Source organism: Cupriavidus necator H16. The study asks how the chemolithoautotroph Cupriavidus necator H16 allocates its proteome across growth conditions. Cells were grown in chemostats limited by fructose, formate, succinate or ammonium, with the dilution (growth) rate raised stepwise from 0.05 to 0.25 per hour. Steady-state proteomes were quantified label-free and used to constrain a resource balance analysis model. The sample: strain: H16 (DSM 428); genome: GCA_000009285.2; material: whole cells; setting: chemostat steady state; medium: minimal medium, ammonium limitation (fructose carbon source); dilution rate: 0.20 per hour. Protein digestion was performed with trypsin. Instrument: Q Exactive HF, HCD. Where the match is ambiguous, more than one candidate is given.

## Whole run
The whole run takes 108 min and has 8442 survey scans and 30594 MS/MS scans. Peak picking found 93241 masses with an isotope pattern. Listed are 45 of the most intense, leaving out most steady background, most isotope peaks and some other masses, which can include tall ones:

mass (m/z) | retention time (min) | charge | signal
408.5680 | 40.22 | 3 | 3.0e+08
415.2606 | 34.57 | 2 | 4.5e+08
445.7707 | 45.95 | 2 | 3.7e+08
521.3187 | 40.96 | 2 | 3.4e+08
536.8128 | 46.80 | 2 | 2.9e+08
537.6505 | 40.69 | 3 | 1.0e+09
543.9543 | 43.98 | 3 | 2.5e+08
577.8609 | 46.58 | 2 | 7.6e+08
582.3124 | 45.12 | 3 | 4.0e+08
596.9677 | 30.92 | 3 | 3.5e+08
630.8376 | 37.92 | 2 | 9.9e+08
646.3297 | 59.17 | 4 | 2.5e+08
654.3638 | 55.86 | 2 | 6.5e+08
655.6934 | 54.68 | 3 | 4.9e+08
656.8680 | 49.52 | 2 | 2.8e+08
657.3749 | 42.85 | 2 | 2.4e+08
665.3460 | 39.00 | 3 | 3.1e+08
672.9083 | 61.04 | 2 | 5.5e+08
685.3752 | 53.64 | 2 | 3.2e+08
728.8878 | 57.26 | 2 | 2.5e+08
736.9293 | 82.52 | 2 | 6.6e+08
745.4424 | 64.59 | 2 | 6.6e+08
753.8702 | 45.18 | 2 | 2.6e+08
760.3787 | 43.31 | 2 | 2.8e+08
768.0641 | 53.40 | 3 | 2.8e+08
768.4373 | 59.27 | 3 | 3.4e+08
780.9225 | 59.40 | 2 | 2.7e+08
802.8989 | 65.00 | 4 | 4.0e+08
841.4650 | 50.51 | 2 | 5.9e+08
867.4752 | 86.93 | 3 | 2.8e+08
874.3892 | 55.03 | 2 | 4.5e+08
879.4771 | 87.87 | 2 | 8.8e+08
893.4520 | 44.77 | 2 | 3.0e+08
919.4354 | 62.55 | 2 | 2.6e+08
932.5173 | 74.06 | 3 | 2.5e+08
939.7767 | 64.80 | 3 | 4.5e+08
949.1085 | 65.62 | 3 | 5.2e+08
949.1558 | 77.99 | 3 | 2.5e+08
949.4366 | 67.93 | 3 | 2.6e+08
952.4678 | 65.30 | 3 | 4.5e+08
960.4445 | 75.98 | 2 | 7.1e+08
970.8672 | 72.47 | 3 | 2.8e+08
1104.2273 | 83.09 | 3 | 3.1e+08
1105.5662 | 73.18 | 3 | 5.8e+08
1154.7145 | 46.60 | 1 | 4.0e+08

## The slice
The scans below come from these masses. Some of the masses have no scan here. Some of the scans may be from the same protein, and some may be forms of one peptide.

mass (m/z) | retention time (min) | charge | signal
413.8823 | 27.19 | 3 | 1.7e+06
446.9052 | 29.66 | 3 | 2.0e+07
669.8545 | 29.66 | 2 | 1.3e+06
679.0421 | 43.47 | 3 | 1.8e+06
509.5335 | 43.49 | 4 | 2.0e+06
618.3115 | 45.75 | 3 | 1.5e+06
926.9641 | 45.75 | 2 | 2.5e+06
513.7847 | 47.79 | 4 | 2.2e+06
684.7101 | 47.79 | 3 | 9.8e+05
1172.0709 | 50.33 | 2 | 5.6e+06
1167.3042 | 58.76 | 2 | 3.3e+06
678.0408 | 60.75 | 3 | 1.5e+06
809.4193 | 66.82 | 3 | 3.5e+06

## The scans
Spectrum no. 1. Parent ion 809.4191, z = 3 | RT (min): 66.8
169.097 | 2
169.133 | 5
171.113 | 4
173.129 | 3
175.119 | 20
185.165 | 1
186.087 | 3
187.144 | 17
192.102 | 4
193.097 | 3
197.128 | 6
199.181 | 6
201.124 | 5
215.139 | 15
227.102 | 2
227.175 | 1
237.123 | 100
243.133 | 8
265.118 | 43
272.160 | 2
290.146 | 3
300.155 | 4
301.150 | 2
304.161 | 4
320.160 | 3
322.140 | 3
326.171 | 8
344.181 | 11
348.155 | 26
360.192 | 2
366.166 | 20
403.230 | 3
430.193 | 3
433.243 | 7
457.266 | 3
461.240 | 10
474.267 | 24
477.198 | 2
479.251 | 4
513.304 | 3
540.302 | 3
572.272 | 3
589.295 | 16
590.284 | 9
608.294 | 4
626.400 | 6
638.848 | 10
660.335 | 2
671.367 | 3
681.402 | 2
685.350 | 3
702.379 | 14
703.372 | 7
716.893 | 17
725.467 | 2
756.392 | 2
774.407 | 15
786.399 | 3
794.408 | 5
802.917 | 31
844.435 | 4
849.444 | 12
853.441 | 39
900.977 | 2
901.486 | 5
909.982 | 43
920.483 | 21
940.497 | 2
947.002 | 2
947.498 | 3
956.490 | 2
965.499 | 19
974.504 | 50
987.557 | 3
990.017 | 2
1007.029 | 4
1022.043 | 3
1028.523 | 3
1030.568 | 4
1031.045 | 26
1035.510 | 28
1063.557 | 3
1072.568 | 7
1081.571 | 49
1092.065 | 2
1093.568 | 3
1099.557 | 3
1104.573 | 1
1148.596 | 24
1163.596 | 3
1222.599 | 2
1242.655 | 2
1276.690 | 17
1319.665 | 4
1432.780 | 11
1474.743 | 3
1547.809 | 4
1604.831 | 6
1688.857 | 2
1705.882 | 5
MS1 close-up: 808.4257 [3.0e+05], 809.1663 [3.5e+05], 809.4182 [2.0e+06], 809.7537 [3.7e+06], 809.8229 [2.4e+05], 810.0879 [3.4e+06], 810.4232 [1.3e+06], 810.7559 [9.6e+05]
Best match: TYTIELTGN(deam)GVKLDAFLDAIDR
Conf.: 99%
Fragment matches: 237.123 [a_2] | 974.504 [y_18^2] | 1081.571 [y_20^2] | 265.118 [b_2] | 909.982 [y_17^2] | 853.441 [y_16^2] | 802.917 [y_15^2] | 1035.510 [y_9] | 348.155 [b_3-18] | 1031.045 [y_19^2] | 1148.596 [y_10] | 474.267 [y_4] | 920.483 [y_8] | 366.166 [b_3] | 175.119 [y_1] | 965.499 [y_18-18^2] | 187.144 [int TI-28] | 1276.690 [y_11] | 716.893 [y_13^2] | 589.295 [y_5] | 774.407 [y_14^2] | 215.139 [int TI] | 702.379 [y_6] | 849.444 [y_7] | 1432.780 [y_13] | 344.181 [int TIE] | 638.848 [y_11^2] | 461.240 [b_4-18] | 590.284 [b_5-18] | 326.171 [int TIE-18] | 243.133 [int IE] | 1072.568 [y_20-18^2] | 703.372 [b_6-18] | 1604.831 [y_15] | 197.128 [int TI-18] | 794.408 [y_15-17^2] | 1705.882 [y_16] | 901.486 [y_17-18^2 13C] | 1547.809 [y_14] | 844.435 [y_16-18^2] | 479.251 [b_4] | 608.294 [b_5] | 300.155 [int LDA] | 403.230 [y_3] | 290.146 [y_2] | 457.266 [int TIEL] | 572.272 [y_5-17] | 685.350 [y_6-17] | 1022.043 [y_19-18^2] | 900.977 [y_17-18^2] | 272.160 [int LTG] | 1688.857 [y_16-17]

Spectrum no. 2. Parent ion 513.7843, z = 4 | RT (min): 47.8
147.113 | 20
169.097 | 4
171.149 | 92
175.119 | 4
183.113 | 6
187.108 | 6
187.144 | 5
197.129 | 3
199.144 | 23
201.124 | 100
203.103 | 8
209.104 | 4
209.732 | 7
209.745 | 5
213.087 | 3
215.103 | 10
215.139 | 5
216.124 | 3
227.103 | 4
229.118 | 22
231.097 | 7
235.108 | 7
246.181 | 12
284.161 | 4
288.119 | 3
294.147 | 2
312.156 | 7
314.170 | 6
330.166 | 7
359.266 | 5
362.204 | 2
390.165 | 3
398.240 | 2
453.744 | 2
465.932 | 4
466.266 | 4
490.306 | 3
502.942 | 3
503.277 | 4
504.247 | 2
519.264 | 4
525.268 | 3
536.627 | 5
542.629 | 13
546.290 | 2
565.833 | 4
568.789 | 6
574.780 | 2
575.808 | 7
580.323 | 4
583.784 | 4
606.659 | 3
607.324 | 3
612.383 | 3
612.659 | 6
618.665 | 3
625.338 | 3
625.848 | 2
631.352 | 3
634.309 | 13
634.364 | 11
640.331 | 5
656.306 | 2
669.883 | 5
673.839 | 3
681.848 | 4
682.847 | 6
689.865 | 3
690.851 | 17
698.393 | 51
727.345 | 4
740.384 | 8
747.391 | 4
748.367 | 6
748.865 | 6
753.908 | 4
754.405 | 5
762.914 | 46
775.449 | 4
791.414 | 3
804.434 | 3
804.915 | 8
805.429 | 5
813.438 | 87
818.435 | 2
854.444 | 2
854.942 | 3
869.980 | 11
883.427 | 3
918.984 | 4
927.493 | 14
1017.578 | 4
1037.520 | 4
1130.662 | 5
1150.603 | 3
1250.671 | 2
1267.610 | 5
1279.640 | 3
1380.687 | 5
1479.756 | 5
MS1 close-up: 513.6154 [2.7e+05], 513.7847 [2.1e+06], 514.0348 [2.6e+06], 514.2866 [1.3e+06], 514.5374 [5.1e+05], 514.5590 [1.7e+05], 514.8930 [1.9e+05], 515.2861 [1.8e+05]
Best match: VVDLTEGAHIERELMLVK
Conf.: 99%
Fragment matches: 201.124 [int DL-28] | 171.149 [a_2] | 813.438 [y_14^2] | 698.393 [y_12^2] | 762.914 [y_13^2] | 199.144 [b_2] | 229.118 [int DL] | 147.113 [y_1] | 927.493 [y_16^2] | 542.629 [y_14^3] | 246.181 [y_2] | 869.980 [y_15^2] | 634.364 [y_10^2] | 215.103 [int VD] | 203.103 [int TE-28] | 330.166 [int DLT] | 312.156 [int DLT-18] | 231.097 [int TE] | 187.108 [int VD-28] | 314.170 [b_3] | 669.883 [y_11^2] | 754.405 [y_13-17^2] | 187.144 [int LT-28] | 359.266 [y_3] | 215.139 [int LT] | 1130.662 [y_9] | 1017.578 [y_8] | 565.833 [y_9^2] | 753.908 [y_13-18^2] | 580.323 [y_15^3] | 466.266 [y_12^3 13C] | 918.984 [y_16-17^2] | 465.932 [y_12^3] | 209.104 [int AH] | 804.434 [y_14-18^2] | 490.306 [y_4] | 213.087 [int TE-18] | 618.665 [y_16^3] | 197.129 [int LT-18] | 288.119 [int TEG] | 625.848 [y_10-17^2]

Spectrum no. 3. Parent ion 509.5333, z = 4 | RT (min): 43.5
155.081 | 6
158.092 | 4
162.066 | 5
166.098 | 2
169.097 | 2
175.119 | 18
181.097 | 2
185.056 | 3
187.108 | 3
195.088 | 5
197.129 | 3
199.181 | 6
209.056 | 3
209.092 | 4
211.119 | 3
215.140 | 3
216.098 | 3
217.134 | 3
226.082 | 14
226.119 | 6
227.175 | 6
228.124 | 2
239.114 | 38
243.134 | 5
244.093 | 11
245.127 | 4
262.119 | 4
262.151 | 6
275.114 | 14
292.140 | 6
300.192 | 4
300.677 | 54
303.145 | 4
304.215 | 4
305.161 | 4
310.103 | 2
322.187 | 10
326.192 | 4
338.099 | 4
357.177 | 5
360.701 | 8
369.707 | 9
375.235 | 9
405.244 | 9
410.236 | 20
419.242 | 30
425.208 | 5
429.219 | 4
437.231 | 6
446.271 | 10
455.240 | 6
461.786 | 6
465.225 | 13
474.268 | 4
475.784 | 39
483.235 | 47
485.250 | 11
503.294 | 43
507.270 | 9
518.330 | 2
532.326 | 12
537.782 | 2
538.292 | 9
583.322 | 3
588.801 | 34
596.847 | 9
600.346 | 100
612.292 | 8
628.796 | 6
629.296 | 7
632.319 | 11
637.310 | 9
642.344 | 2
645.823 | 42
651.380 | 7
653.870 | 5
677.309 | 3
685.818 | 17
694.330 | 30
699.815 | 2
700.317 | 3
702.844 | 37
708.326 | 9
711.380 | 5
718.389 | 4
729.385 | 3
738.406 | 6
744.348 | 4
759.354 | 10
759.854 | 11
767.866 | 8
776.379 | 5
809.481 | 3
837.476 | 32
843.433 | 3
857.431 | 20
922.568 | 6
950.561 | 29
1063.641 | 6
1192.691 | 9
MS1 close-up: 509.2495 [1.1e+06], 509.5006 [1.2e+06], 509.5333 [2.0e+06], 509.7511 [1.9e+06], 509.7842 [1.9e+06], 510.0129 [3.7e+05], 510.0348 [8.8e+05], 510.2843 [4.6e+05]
Best match: MRHIISVLLENEPGALSR
Conf.: 99%
Fragment matches: 600.346 [y_6] | 300.677 [y_6^2] | 503.294 [y_5] | 475.784 [b_8^2] | 837.476 [b_7] | 419.242 [b_7^2] | 950.561 [b_8] | 410.236 [b_7-18^2] | 175.119 [y_1] | 226.082 [int EN-18] | 532.326 [b_9^2] | 244.093 [int EN] | 446.271 [y_4] | 596.847 [b_10^2] | 375.235 [y_3] | 369.707 [b_6^2] | 538.292 [b_4] | 1192.691 [b_10] | 360.701 [b_6-18^2] | 651.380 [b_5] | 226.119 [int PGA] | 262.151 [y_2] | 922.568 [a_8] | 199.181 [int II-28] | 1063.641 [b_9] | 155.081 [int PG] | 738.406 [b_6] | 227.175 [int II] | 243.134 [int LE] | 653.870 [b_11^2] | 425.208 [b_3] | 357.177 [int LEN] | 711.380 [y_7-18] | 245.127 [y_2-17] | 158.092 [y_1-17] | 300.192 [int ISV] | 718.389 [b_12^2] | 326.192 [b_5^2] | 809.481 [a_7] | 583.322 [y_16^3] | 843.433 [y_8] | 729.385 [y_7] | 216.098 [int EN-28] | 215.140 [int LE-28] | 187.108 [int SV] | 169.097 [int SV-18]
Probable co-eluting peptide: HTPFFNNYRPQFYFR (4+), giving 239.114 [b_2] | 322.187 [y_2] | 483.235 [b_4] | 485.250 [y_3] | 632.319 [y_4] | 744.348 [b_6] | 857.431 [y_6]

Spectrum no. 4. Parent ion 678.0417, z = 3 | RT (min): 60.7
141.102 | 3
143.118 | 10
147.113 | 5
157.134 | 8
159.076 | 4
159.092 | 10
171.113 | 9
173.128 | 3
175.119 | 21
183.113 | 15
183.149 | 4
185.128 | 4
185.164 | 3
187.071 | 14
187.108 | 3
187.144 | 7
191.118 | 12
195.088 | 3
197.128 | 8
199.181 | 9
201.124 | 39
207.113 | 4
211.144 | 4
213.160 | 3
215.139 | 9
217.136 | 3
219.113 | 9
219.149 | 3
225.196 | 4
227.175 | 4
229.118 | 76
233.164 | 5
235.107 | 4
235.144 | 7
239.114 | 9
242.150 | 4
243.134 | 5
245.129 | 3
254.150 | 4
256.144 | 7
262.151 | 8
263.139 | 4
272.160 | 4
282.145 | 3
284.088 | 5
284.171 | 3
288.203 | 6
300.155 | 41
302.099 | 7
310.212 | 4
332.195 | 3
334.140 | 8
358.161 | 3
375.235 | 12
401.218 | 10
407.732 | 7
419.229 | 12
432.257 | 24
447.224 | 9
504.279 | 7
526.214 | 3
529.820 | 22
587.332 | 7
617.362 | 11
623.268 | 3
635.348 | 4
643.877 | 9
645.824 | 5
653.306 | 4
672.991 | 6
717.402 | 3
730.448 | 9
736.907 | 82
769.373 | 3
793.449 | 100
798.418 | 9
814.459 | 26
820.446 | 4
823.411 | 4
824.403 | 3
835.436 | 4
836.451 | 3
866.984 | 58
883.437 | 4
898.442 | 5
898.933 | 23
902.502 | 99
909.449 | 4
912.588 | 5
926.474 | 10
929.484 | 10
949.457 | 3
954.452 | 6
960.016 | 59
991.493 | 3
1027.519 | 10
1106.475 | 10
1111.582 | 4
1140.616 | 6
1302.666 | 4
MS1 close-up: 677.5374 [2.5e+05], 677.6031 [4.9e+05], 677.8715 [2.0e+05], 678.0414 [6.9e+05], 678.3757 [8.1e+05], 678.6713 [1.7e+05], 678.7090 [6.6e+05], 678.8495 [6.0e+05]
Best match: LDAFLDAIDRTAILETVR
Conf.: 99%
Fragment matches: 793.449 [y_14^2] | 902.502 [y_16^2] | 736.907 [y_13^2] | 229.118 [b_2] | 960.016 [y_17^2] | 866.984 [y_15^2] | 300.155 [b_3] | 201.124 [a_2] | 529.820 [y_9^2] | 175.119 [y_1] | 187.071 [int DA] | 419.229 [a_4] | 375.235 [y_3] | 191.118 [int AF-28] | 617.362 [y_5] | 215.139 [int LE-28] | 730.448 [y_6] | 643.877 [y_11^2] | 447.224 [b_4] | 219.113 [int AF] | 199.181 [int IL-28] | 157.134 [int AI-28] | 334.140 [int DAF] | 587.332 [y_10^2] | 504.279 [y_4] | 243.134 [int LE] | 185.128 [int AI] | 227.175 [int IL] | 820.446 [b_15-18^2] | 1302.666 [b_12] | 272.160 [a_3] | 159.076 [int DA-28] | 332.195 [int AFL] | 282.145 [b_3-18]

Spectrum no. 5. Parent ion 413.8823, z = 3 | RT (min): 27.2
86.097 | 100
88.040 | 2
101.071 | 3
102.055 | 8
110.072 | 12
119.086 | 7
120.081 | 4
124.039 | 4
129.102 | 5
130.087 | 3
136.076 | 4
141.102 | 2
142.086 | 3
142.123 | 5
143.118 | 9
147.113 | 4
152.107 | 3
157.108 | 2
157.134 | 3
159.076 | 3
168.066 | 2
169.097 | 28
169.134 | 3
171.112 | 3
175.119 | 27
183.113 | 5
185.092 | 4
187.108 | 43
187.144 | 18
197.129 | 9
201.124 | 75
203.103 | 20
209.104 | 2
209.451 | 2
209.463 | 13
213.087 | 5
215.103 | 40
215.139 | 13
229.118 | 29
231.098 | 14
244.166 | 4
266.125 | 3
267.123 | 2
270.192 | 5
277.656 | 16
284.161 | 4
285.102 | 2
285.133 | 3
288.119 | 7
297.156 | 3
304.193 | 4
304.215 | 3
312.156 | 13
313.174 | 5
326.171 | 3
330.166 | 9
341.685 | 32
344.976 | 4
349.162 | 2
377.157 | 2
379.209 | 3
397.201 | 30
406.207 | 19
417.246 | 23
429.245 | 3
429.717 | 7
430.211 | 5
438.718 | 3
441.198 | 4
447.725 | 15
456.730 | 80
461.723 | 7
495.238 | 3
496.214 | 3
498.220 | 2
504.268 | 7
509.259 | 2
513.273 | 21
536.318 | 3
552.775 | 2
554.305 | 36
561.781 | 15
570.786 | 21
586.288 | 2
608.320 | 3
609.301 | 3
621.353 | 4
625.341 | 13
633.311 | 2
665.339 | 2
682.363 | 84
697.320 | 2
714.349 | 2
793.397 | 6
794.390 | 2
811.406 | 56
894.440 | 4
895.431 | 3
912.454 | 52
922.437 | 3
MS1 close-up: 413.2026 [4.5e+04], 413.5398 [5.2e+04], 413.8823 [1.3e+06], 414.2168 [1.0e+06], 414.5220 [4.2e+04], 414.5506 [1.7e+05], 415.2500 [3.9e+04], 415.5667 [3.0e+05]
Best match: VDLTEGAHIER
Conf.: 99%
Fragment matches: 86.097 [imm(L/I)] | 682.363 [y_6] | 456.730 [y_8^2] | 201.124 [int DL-28] | 811.406 [y_7] | 912.454 [y_8] | 187.108 [a_2] | 215.103 [b_2] | 554.305 [y_4] | 341.685 [y_6^2] | 397.201 [y_7-18^2] | 229.118 [int DL] | 175.119 [y_1] | 417.246 [y_3] | 513.273 [y_9^2] | 570.786 [y_10^2] | 203.103 [int TE-28] | 406.207 [y_7^2] | 187.144 [int LT-28] | 277.656 [y_4^2] | 447.725 [y_8-18^2] | 561.781 [y_10-18^2] | 231.098 [int TE] | 215.139 [int LT] | 625.341 [y_5] | 312.156 [int DLT-18] | 110.072 [imm(H)] | 197.129 [int LT-18] | 330.166 [int DLT] | 102.055 [imm(E)] | 288.119 [int TEG] | 504.268 [y_9-18^2] | 793.397 [y_7-18] | 213.087 [int TE-18] | 313.174 [y_5^2] | 894.440 [y_8-18] | 266.125 [int GAH] | 895.431 [y_8-17] | 608.320 [y_5-17] | 379.209 [int GAHI] | 88.040 [imm(D)] | 209.104 [int AH] | 157.108 [y_1-18] | 665.339 [y_6-17]

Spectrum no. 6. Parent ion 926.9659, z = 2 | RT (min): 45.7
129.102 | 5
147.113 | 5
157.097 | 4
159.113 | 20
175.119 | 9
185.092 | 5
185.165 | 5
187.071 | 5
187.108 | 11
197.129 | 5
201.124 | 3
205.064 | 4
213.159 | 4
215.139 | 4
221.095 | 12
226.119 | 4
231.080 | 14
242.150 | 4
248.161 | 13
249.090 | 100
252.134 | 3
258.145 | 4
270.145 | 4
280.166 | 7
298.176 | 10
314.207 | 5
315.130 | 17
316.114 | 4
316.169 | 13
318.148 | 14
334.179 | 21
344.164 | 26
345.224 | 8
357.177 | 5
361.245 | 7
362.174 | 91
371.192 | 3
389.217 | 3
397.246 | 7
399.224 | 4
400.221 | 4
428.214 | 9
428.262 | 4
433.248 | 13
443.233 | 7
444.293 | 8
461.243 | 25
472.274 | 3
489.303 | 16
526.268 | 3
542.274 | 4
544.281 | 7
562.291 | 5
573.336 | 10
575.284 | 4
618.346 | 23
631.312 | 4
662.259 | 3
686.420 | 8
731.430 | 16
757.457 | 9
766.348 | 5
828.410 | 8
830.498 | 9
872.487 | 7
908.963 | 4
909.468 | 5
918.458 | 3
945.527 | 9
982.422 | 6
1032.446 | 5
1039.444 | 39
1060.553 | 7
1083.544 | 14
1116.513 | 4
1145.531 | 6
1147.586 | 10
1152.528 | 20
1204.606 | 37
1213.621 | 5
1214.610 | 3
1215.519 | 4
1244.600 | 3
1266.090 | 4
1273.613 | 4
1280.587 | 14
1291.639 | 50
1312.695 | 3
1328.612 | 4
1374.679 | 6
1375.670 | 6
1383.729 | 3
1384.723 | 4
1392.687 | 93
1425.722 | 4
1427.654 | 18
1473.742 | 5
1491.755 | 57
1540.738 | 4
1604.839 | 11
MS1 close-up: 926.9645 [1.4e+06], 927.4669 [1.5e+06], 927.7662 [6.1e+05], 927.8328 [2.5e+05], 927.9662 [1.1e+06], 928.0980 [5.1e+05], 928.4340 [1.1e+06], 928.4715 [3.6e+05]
Best match: M(ox)TIVTSGSDDVIEQITK
Conf.: 99%
Fragment matches: 249.090 [b_2] | 1392.687 [y_13] | 362.174 [b_3] | 1491.755 [y_14] | 1291.639 [y_12] | 1204.606 [y_11] | 344.164 [b_3-18] | 461.243 [b_4] | 618.346 [y_5] | 334.179 [a_3] | 489.303 [y_4] | 731.430 [y_6] | 231.080 [b_2-18] | 248.161 [y_2] | 433.248 [a_4] | 221.095 [a_2] | 1604.839 [y_15] | 298.176 [b_3-64] | 1147.586 [y_10] | 945.527 [y_8] | 830.498 [y_7] | 361.245 [y_3] | 443.233 [b_4-18] | 397.246 [b_4-64] | 544.281 [b_5-18] | 1060.553 [y_9] | 1375.670 [y_13-17] | 1374.679 [y_13-18] | 129.102 [y_1-18] | 314.207 [int TIV] | 1473.742 [y_14-18] | 562.291 [b_5] | 185.165 [int IV-28] | 185.092 [b_2-64] | 147.113 [y_1] | 197.129 [int TI-18] | 213.159 [int IV] | 215.139 [int TI] | 242.150 [int QI] | 631.312 [b_6-18] | 201.124 [int VT] | 472.274 [y_4-17] | 918.458 [precursor-17^2] | 371.192 [int IEQ]
Probable co-eluting peptide: GEQIFQIGSESFNNER (2+), giving 175.119 [y_1] | 187.071 [b_2] | 315.130 [b_3] | 428.214 [b_4] | 575.284 [b_5] | 766.348 [y_6] | 982.422 [y_8] | 1039.444 [y_9] | 1152.528 [y_10] | 1280.587 [y_11] | 1427.654 [y_12] | 1540.738 [y_13]

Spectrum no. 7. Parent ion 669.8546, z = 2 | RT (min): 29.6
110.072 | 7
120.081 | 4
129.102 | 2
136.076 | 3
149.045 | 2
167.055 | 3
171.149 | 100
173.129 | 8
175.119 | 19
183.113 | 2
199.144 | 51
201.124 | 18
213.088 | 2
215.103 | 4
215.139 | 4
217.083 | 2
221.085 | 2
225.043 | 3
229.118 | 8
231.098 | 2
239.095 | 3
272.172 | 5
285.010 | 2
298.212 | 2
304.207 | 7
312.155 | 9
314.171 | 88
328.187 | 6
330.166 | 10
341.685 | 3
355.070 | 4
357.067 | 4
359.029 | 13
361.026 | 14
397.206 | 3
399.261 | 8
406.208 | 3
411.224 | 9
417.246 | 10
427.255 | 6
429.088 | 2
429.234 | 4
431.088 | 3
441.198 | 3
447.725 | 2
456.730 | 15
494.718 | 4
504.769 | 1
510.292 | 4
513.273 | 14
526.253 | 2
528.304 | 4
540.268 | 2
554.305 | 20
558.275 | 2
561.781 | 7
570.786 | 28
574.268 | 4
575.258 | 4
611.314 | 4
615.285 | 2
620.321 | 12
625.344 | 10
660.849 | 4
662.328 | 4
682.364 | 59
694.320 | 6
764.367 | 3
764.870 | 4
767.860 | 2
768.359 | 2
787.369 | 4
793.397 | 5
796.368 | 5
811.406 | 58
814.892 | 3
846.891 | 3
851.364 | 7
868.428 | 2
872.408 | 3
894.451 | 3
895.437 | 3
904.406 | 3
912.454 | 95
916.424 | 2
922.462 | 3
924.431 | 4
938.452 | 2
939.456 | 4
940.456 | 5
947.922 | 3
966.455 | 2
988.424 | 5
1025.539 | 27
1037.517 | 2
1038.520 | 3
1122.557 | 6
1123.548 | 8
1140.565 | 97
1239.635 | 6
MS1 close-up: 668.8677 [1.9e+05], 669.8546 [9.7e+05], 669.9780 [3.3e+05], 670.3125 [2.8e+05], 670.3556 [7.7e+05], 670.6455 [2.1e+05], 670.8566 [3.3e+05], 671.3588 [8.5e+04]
Compared with scan 5, this peptide measures about 99.07 Da heavier. The peaks in common include scan 5's y_6, y_6^2, y_7, y_7^2, y_8, y_8^2, y_9^2 and y_10^2. Moved by the same mass: scan 5's b_2 to 314.171 (b_3 here).
Best match: VVDLTEGAHIER
Conf.: 99%
Fragment matches: 171.149 [a_2] | 1140.565 [y_10] | 912.454 [y_8] | 314.171 [b_3] | 682.364 [y_6] | 811.406 [y_7] | 199.144 [b_2] | 570.786 [y_10^2] | 1025.539 [y_9] | 554.305 [y_4] | 175.119 [y_1] | 201.124 [int DL-28] | 456.730 [y_8^2] | 513.273 [y_9^2] | 620.321 [y_11^2] | 625.344 [y_5] | 417.246 [y_3] | 330.166 [int DLT] | 312.155 [int DLT-18] | 229.118 [int DL] | 399.261 [a_4] | 1123.548 [y_10-17] | 561.781 [y_10-18^2] | 110.072 [imm(H)] | 1122.557 [y_10-18] | 1239.635 [y_11] | 328.187 [int VDL] | 427.255 [b_4] | 793.397 [y_7-18] | 660.849 [precursor-18^2] | 215.103 [int VD] | 510.292 [b_5-18] | 429.234 [int VDLT] | 528.304 [b_5] | 611.314 [y_11-18^2] | 215.139 [int LT] | 406.208 [y_7^2] | 397.206 [y_7-18^2] | 894.451 [y_8-18] | 922.462 [b_9] | 341.685 [y_6^2] | 213.088 [int TE-18] | 447.725 [y_8-18^2] | 231.098 [int TE]

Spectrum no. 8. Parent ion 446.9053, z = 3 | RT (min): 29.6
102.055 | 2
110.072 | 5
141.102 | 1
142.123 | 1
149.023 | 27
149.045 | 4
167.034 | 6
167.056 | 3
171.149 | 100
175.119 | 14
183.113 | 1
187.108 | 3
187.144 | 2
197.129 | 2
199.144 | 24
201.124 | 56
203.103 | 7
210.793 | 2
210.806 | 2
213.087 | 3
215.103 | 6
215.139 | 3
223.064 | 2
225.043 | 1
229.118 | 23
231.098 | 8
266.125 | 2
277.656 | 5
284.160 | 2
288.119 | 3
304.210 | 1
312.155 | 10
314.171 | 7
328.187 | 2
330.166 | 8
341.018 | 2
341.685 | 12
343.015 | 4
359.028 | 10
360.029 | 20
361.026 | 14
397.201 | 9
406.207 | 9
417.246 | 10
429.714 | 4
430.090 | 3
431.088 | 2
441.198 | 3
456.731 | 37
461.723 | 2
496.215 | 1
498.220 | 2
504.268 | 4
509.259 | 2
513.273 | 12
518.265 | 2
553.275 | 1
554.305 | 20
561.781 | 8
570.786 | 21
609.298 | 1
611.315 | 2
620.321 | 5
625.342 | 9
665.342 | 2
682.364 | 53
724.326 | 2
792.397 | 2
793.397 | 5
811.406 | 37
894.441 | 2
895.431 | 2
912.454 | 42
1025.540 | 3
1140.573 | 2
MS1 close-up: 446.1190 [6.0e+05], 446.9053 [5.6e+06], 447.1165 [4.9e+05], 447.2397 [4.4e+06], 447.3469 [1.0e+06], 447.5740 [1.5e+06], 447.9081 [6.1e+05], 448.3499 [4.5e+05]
The same neutral mass as scan 7, at another charge and at about the same time. The peaks in common include scan 7's y_7^2, y_8, y_8^2, y_9, y_9^2, y_10, y_10^2 and y_11^2.
Best match: VVDLTEGAHIER
Conf.: 99%
Fragment matches: 171.149 [a_2] | 201.124 [int DL-28] | 682.364 [y_6] | 912.454 [y_8] | 811.406 [y_7] | 456.731 [y_8^2] | 199.144 [b_2] | 229.118 [int DL] | 570.786 [y_10^2] | 554.305 [y_4] | 175.119 [y_1] | 341.685 [y_6^2] | 513.273 [y_9^2] | 312.155 [int DLT-18] | 417.246 [y_3] | 625.342 [y_5] | 397.201 [y_7-18^2] | 406.207 [y_7^2] | 231.098 [int TE] | 330.166 [int DLT] | 561.781 [y_10-18^2] | 314.171 [b_3] | 203.103 [int TE-28] | 215.103 [int VD] | 793.397 [y_7-18] | 277.656 [y_4^2] | 620.321 [y_11^2] | 110.072 [imm(H)] | 504.268 [y_9-18^2] | 1025.540 [y_9] | 187.108 [int VD-28] | 215.139 [int LT] | 288.119 [int TEG] | 213.087 [int TE-18] | 894.441 [y_8-18] | 328.187 [int VDL] | 187.144 [int LT-28] | 102.055 [imm(E)] | 665.342 [y_6-17] | 1140.573 [y_10] | 266.125 [int GAH] | 197.129 [int LT-18] | 611.315 [y_11-18^2] | 895.431 [y_8-17]

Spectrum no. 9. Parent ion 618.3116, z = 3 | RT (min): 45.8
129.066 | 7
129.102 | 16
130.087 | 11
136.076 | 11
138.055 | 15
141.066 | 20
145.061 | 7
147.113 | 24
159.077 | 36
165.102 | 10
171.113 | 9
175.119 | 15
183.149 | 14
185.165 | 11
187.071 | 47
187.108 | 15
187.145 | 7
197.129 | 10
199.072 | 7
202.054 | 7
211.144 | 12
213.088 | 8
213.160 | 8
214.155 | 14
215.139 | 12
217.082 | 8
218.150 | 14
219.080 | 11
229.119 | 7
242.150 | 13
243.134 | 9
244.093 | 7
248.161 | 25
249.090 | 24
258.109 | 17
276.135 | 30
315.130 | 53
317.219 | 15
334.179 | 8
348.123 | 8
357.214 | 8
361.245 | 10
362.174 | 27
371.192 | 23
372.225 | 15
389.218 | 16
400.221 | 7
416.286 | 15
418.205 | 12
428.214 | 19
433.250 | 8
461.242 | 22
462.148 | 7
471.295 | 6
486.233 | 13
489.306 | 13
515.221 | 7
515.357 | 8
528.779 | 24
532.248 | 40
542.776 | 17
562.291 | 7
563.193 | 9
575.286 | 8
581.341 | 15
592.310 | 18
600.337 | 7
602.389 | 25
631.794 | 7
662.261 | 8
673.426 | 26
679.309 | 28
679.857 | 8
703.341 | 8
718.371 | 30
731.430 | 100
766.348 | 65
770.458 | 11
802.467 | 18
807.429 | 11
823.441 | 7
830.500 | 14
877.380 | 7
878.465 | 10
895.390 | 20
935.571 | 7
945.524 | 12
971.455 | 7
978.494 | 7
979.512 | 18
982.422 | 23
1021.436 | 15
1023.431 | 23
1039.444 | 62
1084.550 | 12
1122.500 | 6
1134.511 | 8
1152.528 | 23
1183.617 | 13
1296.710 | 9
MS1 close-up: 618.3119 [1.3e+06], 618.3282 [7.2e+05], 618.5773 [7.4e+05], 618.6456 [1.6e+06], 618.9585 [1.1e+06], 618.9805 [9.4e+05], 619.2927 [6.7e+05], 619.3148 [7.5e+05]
Same neutral mass as scan 6, at another charge and at about the same time. Shared peaks include that scan's b_5, y_1, y_2, y_3, y_4, y_6, y_7 and y_8.
Best match: M(ox)TIVTSGSDDVIEQITK
Conf.: 99%
Fragment matches: 731.430 [y_6] | 362.174 [b_3] | 248.161 [y_2] | 249.090 [b_2] | 147.113 [y_1] | 371.192 [int IEQ] | 1023.431 [b_10] | 461.242 [b_4] | 129.102 [y_1-18] | 830.500 [y_7] | 489.306 [y_4] | 945.524 [y_8] | 130.087 [y_1-17] | 361.245 [y_3] | 334.179 [a_3] | 433.250 [a_4] | 357.214 [y_6-18^2] | 562.291 [b_5] | 600.337 [y_5-18] | 471.295 [y_4-18] | 1122.500 [b_11]
Probable co-eluting peptide: GEQIFQIGSESFNNER (3+), giving 175.119 [y_1] | 187.071 [b_2] | 315.130 [b_3] | 418.205 [y_3] | 428.214 [b_4] | 532.248 [y_4] | 575.286 [b_5] | 703.341 [b_6] | 766.348 [y_6] | 895.390 [y_7] | 982.422 [y_8] | 1039.444 [y_9] | 1152.528 [y_10]

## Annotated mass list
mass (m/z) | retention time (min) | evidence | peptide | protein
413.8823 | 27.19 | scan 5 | VDLTEGAHIER | ilvH
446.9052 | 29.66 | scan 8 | VVDLTEGAHIER | ilvH
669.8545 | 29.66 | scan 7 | VVDLTEGAHIER | ilvH
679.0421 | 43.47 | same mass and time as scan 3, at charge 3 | MRHIISVLLENEPGALSR | ilvH
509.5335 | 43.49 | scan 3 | MRHIISVLLENEPGALSR | ilvH
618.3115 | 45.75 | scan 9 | M(ox)TIVTSGSDDVIEQITK | ilvH
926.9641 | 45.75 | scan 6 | M(ox)TIVTSGSDDVIEQITK | ilvH
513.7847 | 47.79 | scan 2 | VVDLTEGAHIERELMLVK | ilvH
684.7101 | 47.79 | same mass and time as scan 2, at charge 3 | VVDLTEGAHIERELMLVK | ilvH
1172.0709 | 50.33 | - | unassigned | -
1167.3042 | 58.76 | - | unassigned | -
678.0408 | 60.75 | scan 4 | LDAFLDAIDRTAILETVR | ilvH
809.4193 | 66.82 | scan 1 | TYTIELTGN(deam)GVKLDAFLDAIDR | ilvH

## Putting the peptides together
- Scans 1, 2, 3, 4, 5, 6, 7, 8 and 9: 7 peptides of Acetolactate synthase small subunit (ilvH, Q0KCU3). These scans cover residues 1-18, 46-62, 73-90 and 119-148 of its 163 residues.